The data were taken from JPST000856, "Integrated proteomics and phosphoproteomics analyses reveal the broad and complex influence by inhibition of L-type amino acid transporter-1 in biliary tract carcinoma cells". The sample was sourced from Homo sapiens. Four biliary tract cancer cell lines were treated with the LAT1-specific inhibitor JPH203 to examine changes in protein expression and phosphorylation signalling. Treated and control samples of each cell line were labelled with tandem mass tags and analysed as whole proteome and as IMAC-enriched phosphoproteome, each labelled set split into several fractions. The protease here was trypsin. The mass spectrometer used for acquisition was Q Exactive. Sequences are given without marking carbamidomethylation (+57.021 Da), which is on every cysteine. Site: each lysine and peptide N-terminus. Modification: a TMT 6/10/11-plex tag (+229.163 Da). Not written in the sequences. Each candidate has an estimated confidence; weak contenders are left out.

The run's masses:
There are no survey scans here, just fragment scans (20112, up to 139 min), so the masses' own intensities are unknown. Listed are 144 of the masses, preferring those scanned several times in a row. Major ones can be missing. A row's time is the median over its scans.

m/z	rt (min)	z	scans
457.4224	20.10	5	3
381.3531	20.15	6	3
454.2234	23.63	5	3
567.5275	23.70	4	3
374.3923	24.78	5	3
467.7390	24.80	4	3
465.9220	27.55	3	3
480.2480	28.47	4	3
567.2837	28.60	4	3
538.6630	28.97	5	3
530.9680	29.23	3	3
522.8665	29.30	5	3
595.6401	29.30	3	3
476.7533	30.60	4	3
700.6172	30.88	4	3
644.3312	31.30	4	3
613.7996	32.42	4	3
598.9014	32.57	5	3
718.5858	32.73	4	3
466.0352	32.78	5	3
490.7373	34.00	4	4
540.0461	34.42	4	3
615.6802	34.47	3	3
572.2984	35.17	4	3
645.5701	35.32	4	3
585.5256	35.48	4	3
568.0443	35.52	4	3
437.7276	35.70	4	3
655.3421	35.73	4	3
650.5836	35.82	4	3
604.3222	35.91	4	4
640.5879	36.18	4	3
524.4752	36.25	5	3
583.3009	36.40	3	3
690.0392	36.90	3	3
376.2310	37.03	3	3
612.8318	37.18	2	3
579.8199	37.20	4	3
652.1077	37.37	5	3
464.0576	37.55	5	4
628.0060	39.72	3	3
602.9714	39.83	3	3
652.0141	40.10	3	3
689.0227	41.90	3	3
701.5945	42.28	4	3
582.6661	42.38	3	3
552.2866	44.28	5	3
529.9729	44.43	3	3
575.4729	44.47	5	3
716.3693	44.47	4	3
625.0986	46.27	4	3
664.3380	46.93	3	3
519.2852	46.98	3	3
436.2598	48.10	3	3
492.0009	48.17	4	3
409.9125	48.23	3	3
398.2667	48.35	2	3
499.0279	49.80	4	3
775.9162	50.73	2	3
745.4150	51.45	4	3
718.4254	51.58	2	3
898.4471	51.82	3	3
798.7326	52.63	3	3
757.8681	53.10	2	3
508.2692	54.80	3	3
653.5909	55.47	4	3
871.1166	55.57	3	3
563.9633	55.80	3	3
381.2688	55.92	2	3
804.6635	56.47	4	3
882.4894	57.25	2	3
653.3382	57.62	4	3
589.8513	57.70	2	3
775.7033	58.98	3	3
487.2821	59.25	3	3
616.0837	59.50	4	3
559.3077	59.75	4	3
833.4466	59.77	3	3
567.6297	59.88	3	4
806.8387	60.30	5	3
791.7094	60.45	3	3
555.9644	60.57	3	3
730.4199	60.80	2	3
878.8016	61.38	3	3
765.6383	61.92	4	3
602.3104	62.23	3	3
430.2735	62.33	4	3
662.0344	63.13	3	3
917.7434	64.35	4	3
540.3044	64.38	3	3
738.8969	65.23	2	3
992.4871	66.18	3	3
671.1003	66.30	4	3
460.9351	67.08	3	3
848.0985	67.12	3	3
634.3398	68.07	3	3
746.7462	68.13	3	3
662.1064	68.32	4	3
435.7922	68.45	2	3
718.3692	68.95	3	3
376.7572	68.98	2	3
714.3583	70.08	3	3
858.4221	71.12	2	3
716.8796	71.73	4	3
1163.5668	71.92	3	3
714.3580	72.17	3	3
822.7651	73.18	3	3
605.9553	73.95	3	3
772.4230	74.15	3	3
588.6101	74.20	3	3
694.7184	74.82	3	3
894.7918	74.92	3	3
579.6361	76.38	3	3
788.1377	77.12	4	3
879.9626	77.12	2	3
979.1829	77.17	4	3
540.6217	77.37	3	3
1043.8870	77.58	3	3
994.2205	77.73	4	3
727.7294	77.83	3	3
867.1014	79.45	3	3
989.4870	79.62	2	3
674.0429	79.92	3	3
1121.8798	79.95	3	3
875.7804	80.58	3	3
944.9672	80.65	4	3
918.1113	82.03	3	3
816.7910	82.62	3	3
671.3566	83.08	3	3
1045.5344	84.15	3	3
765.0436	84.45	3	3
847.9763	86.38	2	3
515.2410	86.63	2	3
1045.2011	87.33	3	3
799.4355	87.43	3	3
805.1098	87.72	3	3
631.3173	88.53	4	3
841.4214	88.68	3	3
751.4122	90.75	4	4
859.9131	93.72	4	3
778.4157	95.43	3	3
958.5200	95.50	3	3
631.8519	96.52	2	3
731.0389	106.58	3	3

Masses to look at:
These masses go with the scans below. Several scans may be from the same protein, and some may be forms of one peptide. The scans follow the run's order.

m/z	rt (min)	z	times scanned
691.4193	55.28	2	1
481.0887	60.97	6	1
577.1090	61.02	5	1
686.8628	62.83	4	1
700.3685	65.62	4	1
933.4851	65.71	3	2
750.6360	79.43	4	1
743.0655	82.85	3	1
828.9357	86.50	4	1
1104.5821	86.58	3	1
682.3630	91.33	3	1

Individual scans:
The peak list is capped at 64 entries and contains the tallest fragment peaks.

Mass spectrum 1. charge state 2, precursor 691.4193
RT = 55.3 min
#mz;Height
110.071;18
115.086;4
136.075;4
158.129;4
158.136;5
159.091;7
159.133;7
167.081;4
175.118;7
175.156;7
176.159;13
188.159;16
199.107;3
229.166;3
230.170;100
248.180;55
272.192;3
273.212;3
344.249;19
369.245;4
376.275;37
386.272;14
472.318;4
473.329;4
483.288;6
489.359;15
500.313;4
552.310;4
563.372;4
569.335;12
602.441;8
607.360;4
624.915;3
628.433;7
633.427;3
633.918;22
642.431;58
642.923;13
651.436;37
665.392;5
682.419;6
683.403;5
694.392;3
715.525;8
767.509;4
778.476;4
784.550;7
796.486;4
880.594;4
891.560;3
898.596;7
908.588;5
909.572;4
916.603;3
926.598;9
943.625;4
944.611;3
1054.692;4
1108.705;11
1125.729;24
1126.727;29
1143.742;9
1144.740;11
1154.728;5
Likeliest peptide: RNS(ph)LILK
Estimated confidence: highly likely
Fragment annotation: whole tag 230.170; prec-H3PO4 2+ 642.431; y_1 376.275; y_2 489.359; b_1 386.272; b_3-H3PO4 569.335; y_4 715.525; y_3 602.441; y_6-H3PO4 898.596; y_5-H3PO4 784.550; prec-H2O 2+ 682.419; b_2-NH3 483.288; b_6-H3PO4 908.588; b_2 500.313; a_2 472.318

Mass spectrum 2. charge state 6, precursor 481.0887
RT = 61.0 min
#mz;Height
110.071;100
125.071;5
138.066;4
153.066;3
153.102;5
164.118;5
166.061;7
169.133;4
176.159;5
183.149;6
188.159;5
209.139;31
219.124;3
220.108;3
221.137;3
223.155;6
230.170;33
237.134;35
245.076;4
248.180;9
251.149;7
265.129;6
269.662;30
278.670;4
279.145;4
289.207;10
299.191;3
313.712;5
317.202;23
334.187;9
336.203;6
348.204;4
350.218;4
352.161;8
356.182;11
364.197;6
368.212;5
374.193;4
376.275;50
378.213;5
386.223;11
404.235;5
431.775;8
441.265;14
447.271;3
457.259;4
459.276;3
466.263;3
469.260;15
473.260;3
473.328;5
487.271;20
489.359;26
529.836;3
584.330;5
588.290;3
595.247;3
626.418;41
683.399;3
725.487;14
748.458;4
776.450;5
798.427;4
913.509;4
Likeliest peptide: SST(ph)PPLHVHVDENTPVHVHIK
Estimated confidence: highly likely
Protein: Isoform 3 of Outer dense fiber protein 2 (ODF2, Q5BJF6-3)
Fragment annotation: immonium H 110.071; y_1 376.275; y_3 626.418; internal HV 237.134; whole tag 230.170; internal HV-CO 209.139; y_2 489.359; b_1 317.202; b_3-H3PO4 487.271; y_4 725.487; b_2-H2O 386.223; a_1 289.207; internal PVH 334.187; internal HVD 352.161; y_5 2+ 431.775; internal LH 251.149; internal LH-CO 223.155; internal VHV 336.203; b_2 404.235; y_3 2+ 313.712; internal PLHVH 584.330; internal LHV 350.218; internal HVH 374.193; internal PLH 348.204; internal DE 245.076; y_7 2+ 529.836; b_7-H3PO4 2+ 466.263; internal PLHV 447.271; internal HVHV 473.260; internal PLHVHV 683.399

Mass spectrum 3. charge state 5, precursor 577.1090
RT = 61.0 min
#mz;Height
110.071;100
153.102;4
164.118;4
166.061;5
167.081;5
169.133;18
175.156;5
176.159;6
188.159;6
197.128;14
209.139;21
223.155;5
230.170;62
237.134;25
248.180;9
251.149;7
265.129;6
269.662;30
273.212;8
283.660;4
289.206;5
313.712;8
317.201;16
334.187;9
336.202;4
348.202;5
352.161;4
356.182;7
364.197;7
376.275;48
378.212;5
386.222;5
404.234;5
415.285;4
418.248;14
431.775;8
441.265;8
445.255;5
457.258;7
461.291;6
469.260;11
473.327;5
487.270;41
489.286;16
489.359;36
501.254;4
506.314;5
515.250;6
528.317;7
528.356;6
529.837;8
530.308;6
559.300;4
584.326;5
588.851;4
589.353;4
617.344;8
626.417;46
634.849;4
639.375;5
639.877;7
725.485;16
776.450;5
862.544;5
The same neutral mass as scan 2, at another charge and at about the same time. Recurring here: scan 2's b_2, y_1, y_2, y_3, y_3 2+, y_4, y_5 2+ and y_7 2+.
Likeliest peptide: SST(ph)PPLHVHVDENTPVHVHIK
Estimated confidence: highly likely
Runners-up: SS(ph)TPPLHVHVDENTPVHVHIK - less likely
Same sequence; the site is what is uncertain.
Protein: Isoform 3 of Outer dense fiber protein 2 (ODF2, Q5BJF6-3)
Fragment annotation for the leading candidate: immonium H 110.071; whole tag 230.170; y_1 376.275; y_3 626.417; b_3-H3PO4 487.270; y_2 489.359; internal HV 237.134; internal HV-CO 209.139; internal PV-CO 169.133; y_4 725.485; b_1 317.201; internal PV 197.128; internal PVH 334.187; y_5 2+ 431.775; y_7 2+ 529.837; y_3 2+ 313.712; internal LH 251.149; b_7 2+ 515.250; b_4-H3PO4 584.326; internal PLH 348.202; a_1 289.206; y_5 862.544; b_2-H2O 386.222; internal LH-CO 223.155; b_2 404.234; internal PPLH 445.255; internal VHV 336.202; internal HVD 352.161

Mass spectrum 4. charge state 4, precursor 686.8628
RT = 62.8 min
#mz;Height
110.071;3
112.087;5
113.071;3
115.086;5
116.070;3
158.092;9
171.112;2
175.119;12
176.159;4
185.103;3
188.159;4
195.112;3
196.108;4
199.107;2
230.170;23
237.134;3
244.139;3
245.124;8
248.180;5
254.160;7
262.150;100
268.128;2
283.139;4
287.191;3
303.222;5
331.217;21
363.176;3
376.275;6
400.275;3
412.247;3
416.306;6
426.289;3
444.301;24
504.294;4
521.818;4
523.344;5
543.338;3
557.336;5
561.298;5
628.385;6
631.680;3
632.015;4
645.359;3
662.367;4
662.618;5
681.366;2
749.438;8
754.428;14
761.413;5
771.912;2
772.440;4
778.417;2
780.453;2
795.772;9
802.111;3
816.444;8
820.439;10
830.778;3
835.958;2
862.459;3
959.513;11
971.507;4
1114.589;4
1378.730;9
Likeliest peptide: TLPSGS(ph)PRPGQLERPTSLALDSR
Estimated confidence: almost certain
Protein: Unconventional myosin-IXb (MYO9B, Q13459)
Fragment annotation: y_2 262.150; b_2 444.301; whole tag 230.170; b_1 331.217; b_6-H3PO4 754.428; y_1 175.119; y_9 959.513; y_15 2+ 820.439; y_1-NH3 158.092; y_2-NH3 245.124; internal PR 254.160; b_4 628.385; a_2 416.306; immonium R-NH3 112.087; prec-H3PO4 4+ isotope 662.618; y_7 761.413; b_3-H2O 523.344; a_1 303.222; y_5 561.298; internal PGQ 283.139; y_17 3+ isotope 632.015; b_8-H3PO4 2+ 504.294; prec-H3PO4 4+ 662.367; b_11-H3PO4 2+ 645.359; y_17 3+ 631.680; y_2-H2O 244.139; y_8 862.459; b_2-H2O 426.289; internal PT 199.107; internal PGQLER 681.366; y_14 2+ 771.912; internal PT-CO 171.112

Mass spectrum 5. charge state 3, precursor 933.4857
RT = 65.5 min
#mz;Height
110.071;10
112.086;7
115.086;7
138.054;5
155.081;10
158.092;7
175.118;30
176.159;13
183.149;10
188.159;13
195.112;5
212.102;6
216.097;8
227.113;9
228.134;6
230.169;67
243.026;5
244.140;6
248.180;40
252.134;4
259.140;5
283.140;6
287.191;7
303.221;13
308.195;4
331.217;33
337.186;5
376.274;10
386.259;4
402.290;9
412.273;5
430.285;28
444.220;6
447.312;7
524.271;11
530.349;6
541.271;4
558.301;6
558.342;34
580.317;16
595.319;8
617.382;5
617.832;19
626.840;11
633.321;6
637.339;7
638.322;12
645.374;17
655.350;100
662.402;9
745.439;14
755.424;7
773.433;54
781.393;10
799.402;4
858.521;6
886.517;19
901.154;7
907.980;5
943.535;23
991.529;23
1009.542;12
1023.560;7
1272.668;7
Likeliest peptide: TVQSQIGPPLTDSRPLGS(ph)PPNATR
Estimated confidence: about even
Runners-up: TVQSQIGPPLTDS(ph)RPLGSPPNATR - less likely; TVQSQIGPPLT(ph)DSRPLGSPPNATR - less likely
Same sequence; the site is what is uncertain.
Protein: PHD finger protein 12 (PHF12, Q96QT6)
Fragment annotation for the leading candidate: y_6 655.350; whole tag 230.169; b_5 773.433; b_3 558.342; b_1 331.217; y_1 175.118; b_2 430.285; b_7 943.535; y_10-H3PO4 991.529; y_12-H3PO4 2+ 617.832; b_6 886.517; b_4 645.374; a_5 745.439; a_1 303.221; y_6-NH3 638.322; internal PPLTD 524.271; internal GP 155.081; y_8-H3PO4 781.393; a_2 402.290; internal QS 216.097; b_5-H2O 755.424; b_8-NH3 1023.560; y_6-H2O 637.339; immonium R-NH3 112.086; y_1-NH3 158.092; internal PNA 283.140; y_5 558.301; internal VQ 228.134; internal SR 244.140; a_6 858.521; internal PN 212.102; y_4-NH3 444.220; a_3 530.349; y_18-H3PO4 2+ 907.980; a_4 617.382; y_2-NH3 259.140; internal PP 195.112; b_2-H2O 412.273; internal GPP 252.134; internal PPL 308.195; y_5-NH3 541.271

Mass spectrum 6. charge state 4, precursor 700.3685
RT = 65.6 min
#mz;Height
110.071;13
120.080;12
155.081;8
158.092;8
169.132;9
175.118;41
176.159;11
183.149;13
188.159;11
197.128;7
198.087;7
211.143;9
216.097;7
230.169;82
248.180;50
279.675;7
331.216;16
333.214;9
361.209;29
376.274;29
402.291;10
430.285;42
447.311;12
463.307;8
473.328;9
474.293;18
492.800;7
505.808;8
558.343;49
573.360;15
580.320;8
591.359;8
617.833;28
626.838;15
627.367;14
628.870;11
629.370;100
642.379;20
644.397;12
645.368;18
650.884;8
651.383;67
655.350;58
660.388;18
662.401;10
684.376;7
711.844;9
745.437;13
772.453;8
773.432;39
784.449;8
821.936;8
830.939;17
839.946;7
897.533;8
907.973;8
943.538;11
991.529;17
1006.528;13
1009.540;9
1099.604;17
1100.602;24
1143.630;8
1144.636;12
Likeliest peptide: TVQSQIGPPLTDSRPLGS(ph)PPNATR
Estimated confidence: more likely than not
Runners-up: TVQSQIGPPLTDS(ph)RPLGSPPNATR - less likely; TVQSQIGPPLT(ph)DSRPLGSPPNATR - less likely
Same sequence; the site is what is uncertain.
Protein: PHD finger protein 12 (PHF12, Q96QT6)
Fragment annotation for the leading candidate: whole tag 230.169; y_6 655.350; b_3 558.343; b_2 430.285; y_1 175.118; b_5 773.432; y_12-H3PO4 2+ 617.833; b_4 645.368; y_16-H3PO4 2+ 830.939; y_10-H3PO4 991.529; b_1 331.216; b_4-H2O 627.367; a_5 745.437; b_7 943.538; a_2 402.291; y_1-NH3 158.092; y_18-H3PO4 2+ 907.973

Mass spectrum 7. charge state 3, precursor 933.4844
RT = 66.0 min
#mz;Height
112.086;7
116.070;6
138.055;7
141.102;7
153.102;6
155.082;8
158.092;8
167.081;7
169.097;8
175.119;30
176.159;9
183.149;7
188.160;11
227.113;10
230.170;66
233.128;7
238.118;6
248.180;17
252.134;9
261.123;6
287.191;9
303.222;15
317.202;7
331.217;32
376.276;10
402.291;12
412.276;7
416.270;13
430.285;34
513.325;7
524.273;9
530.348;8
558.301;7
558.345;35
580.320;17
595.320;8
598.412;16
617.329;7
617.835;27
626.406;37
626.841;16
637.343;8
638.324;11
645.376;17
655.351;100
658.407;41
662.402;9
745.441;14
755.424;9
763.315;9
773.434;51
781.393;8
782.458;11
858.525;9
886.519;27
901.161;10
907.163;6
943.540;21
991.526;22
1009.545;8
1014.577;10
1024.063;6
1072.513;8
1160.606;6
Likeliest peptide: TVQSQIGPPLTDSRPLGS(ph)PPNATR
Estimated confidence: highly likely
Protein: PHD finger protein 12 (PHF12, Q96QT6)
Fragment annotation: y_6 655.351; whole tag 230.170; b_5 773.434; b_3 558.345; b_2 430.285; b_1 331.217; y_1 175.119; y_12-H3PO4 2+ 617.835; b_6 886.519; y_10-H3PO4 991.526; b_7 943.540; b_4 645.376; a_1 303.222; a_5 745.441; a_2 402.291; y_6-NH3 638.324; a_6 858.525; internal PPLTD 524.273; internal GPP 252.134; b_5-H2O 755.424; y_8-H3PO4 781.393; y_1-NH3 158.092; internal GP 155.082; a_3 530.348; y_6-H2O 637.343; immonium R-NH3 112.086; b_2-H2O 412.276; y_5 558.301; b_20-H2O 2+ 1160.606

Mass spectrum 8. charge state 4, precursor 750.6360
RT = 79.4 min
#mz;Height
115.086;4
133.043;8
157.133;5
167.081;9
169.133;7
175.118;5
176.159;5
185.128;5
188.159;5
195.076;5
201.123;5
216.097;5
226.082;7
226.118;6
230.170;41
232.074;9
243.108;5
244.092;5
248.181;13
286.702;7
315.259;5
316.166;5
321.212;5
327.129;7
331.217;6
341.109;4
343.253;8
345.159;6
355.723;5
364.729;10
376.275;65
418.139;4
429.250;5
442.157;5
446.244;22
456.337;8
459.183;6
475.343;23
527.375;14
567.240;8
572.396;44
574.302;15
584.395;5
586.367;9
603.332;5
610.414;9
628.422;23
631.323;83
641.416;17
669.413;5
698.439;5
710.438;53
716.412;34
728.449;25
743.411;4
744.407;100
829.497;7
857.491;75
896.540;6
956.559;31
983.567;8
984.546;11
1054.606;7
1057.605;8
Likeliest peptide: TDQGILVTNQDACALASSVSS(ph)PVK
Estimated confidence: almost certain
Protein: MAX gene-associated protein (MGA, Q8IWI9)
Fragment annotation: b_5 744.407; b_4 631.323; b_6 857.491; y_1 376.275; y_3 572.396; whole tag 230.170; a_5 716.412; b_7 956.559; y_5-H3PO4 728.449; y_2 475.343; b_2 446.244; y_4-H3PO4 641.416; b_3 574.302; y_5-H3PO4 2+ 364.729; internal AC 232.074; b_8 1057.605; immonium C(cam) 133.043; a_6 829.497; y_3 2+ 286.702; internal CAL 345.159; b_1 331.217; internal TNQD 459.183; y_4-H3PO4 2+ 321.212; internal AL 185.128; internal NQ 243.108; internal TN 216.097; internal AL-CO 157.133; internal VT 201.123; a_4 603.332; internal DQ 244.092; internal DACA 418.139

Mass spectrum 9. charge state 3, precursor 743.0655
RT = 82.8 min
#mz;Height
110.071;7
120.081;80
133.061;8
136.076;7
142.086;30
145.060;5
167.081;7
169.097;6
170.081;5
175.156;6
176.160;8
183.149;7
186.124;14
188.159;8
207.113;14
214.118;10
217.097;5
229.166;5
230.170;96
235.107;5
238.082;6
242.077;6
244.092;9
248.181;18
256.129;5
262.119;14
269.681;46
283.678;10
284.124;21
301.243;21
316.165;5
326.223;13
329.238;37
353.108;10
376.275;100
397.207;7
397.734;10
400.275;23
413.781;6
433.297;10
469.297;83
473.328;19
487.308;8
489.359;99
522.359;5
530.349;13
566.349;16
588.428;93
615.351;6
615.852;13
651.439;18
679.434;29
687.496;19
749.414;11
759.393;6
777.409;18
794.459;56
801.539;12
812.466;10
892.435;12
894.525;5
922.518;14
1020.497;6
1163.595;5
Likeliest peptide: VAS(ph)PLDQN(deam)GSFNVVIK
Estimated confidence: about even
Runners-up: VAS(ph)PLDQNGSFNVVIK isolated at M+1 - less likely
A deamidated peptide is hard to tell from a heavier isotope of the unmodified one.
Protein: MAX gene-associated protein (MGA, Q8IWI9)
Fragment annotation for the leading candidate: y_1 376.275; y_2 489.359; whole tag 230.170; y_3 588.428; b_3-H3PO4 469.297; immonium F 120.081; b_6-H3PO4 794.459; b_1 329.238; b_5-H3PO4 679.434; b_2 400.275; a_1 301.243; y_4 687.496; b_5 777.409; b_4-H3PO4 566.349; internal SF-CO 207.113; internal FN 262.119; b_7-H3PO4 922.518; internal NV-CO 186.124; y_5 801.539; b_6 892.435; a_5 749.414; internal NV 214.118; internal DQ 244.092; b_5-H2O 759.393; b_7 1020.497; internal SF 235.107; internal SF-H2O 217.097; internal GS 145.060

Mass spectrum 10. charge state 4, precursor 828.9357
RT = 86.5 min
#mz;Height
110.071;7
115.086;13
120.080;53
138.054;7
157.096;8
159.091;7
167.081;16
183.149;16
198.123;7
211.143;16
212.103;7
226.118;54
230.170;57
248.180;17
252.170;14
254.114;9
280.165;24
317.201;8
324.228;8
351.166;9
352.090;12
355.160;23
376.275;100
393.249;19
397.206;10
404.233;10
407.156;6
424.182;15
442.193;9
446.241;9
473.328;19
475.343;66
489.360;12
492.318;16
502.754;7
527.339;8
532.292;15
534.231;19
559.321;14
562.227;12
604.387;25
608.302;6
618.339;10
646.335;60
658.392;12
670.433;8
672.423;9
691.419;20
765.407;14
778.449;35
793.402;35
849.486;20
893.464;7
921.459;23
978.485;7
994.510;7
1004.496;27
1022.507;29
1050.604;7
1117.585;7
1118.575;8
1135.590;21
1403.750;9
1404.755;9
Likeliest peptide: SSQNFQTLPSS(ph)PLLVPQESLASSEVK isolated at M+1
Estimated confidence: more likely than not
Runners-up: SSQNFQTLPS(ph)SPLLVPQESLASSEVK isolated at M+1 - less likely
Same sequence; the site is what is uncertain.
Protein: Isoform 3 of E3 SUMO-protein ligase ZNF451 (ZNF451, Q9Y4E5-4)
Fragment annotation for the leading candidate: y_1 376.275; y_2 475.343; b_4 646.335; whole tag 230.170; internal PQ 226.118; immonium F 120.080; y_5 778.449; b_5 793.402; b_7 1022.507; b_7-H2O 1004.496; y_3 604.387; internal PQE 355.160; b_6 921.459; b_8 1135.590; y_4 691.419; y_6 849.486; internal LP-CO 183.149; internal LP 211.143; b_3 532.292; a_5 765.407; internal PSS(ph)PL 562.227; internal PSS(ph) 352.090; a_4 618.339; b_2 404.233; y_11 isotope 1404.755; y_11 1403.750; internal PQES 442.193; b_1 317.201; internal PLL 324.228; b_8-NH3 1118.575; b_8-H2O 1117.585; a_6 893.464; a_7 994.510; internal PQ-CO 198.123

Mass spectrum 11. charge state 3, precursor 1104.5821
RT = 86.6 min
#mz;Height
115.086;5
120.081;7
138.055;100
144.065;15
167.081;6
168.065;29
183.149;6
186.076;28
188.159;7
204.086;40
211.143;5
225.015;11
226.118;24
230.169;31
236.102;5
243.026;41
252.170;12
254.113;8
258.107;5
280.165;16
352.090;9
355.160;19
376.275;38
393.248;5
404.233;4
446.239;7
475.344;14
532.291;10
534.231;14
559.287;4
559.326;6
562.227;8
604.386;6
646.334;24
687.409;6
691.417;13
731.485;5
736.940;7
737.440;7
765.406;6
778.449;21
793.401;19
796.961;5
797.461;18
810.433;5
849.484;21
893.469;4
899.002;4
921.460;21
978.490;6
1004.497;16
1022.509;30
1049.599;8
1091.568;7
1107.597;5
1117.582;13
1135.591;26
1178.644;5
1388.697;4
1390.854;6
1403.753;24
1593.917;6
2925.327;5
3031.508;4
Likeliest peptide: SSQNFQTLPSS(ph)PLLVPQESLASSEVK
Estimated confidence: more likely than not
Runners-up: SSQNFQTLPS(ph)SPLLVPQESLASSEVK - less likely
Same sequence; the site is what is uncertain.
Protein: Isoform 3 of E3 SUMO-protein ligase ZNF451 (ZNF451, Q9Y4E5-4)
Fragment annotation for the leading candidate: y_1 376.275; whole tag 230.169; b_7 1022.509; b_8 1135.591; y_11 1403.753; b_4 646.334; y_6 849.484; b_6 921.460; y_5 778.449; b_5 793.401; internal PQE 355.160; b_7-H2O 1004.497; y_2 475.344; y_4 691.417; b_8-H2O 1117.582; b_3 532.291; internal PSS(ph) 352.090; internal PSS(ph)PL 562.227; y_8 1049.599; immonium F 120.081; y_3 604.386; a_5 765.406; y_9 1178.644; a_8 1107.597; b_2 404.233; b_11-H3PO4 1388.697; a_6 893.469

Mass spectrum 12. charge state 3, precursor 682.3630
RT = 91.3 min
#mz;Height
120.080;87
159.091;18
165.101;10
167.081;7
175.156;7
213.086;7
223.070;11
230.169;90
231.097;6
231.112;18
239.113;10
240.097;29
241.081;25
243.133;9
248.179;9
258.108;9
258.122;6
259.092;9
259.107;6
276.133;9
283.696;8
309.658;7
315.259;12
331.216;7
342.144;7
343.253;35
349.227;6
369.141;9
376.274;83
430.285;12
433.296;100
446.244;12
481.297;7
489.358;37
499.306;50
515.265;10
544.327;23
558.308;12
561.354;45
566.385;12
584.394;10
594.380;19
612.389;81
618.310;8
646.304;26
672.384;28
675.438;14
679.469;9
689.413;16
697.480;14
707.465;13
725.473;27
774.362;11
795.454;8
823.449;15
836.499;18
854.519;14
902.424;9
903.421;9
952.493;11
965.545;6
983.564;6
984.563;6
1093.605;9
Likeliest peptide: ISS(ph)LLEEQFQQGK
Estimated confidence: almost certain
Protein: Small ribosomal subunit protein eS8 (RPS8, P62241)
Fragment annotation: y_2 433.296; whole tag 230.169; immonium F 120.080; y_1 376.274; b_4-H3PO4 612.389; b_3-H3PO4 499.306; y_3 561.354; b_1 343.253; internal EQ-H2O 240.097; y_4-NH3 672.384; b_5-H3PO4 725.473; internal EE-H2O 241.081; y_3-NH3 544.327; y_4 689.413; b_5 823.449; b_6-H3PO4 854.519; b_2 430.285; a_1 315.259; b_6 952.493; internal QF 276.133; internal EQ 258.108; internal LE 243.133; internal EE 259.092; a_5 795.454; internal EE-CO 231.097; b_7-H3PO4 isotope 984.563; b_7-H3PO4 983.564

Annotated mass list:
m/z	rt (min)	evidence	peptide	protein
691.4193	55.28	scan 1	RNS(ph)LILK	-
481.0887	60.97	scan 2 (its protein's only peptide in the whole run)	SST(ph)PPLHVHVDENTPVHVHIK	ODF2 (rests on one peptide)
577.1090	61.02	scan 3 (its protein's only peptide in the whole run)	SST(ph)PPLHVHVDENTPVHVHIK (site uncertain)	ODF2 (rests on one peptide)
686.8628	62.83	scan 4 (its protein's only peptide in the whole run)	TLPSGS(ph)PRPGQLERPTSLALDSR	MYO9B (rests on one peptide)
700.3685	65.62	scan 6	TVQSQIGPPLTDSRPLGS(ph)PPNATR (site uncertain)	PHF12
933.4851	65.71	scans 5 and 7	TVQSQIGPPLTDSRPLGS(ph)PPNATR	PHF12
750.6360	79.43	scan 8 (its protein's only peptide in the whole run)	TDQGILVTNQDACALASSVSS(ph)PVK	MGA (rests on one peptide)
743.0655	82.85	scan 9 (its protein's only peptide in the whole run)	VAS(ph)PLDQN(deam)GSFNVVIK (uncertain)	MGA (rests on one peptide)
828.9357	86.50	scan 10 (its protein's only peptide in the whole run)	SSQNFQTLPSS(ph)PLLVPQESLASSEVK isolated at M+1 (site uncertain)	ZNF451 (rests on one peptide)
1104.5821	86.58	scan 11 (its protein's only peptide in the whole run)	SSQNFQTLPSS(ph)PLLVPQESLASSEVK (site uncertain)	ZNF451 (rests on one peptide)
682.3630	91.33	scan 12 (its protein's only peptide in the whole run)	ISS(ph)LLEEQFQQGK	RPS8 (rests on one peptide)

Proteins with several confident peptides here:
- Scans 8 and 9: 2 peptides of MAX gene-associated protein (MGA, Q8IWI9). These scans cover residues 36-59 and 367-382 of its 3065 residues.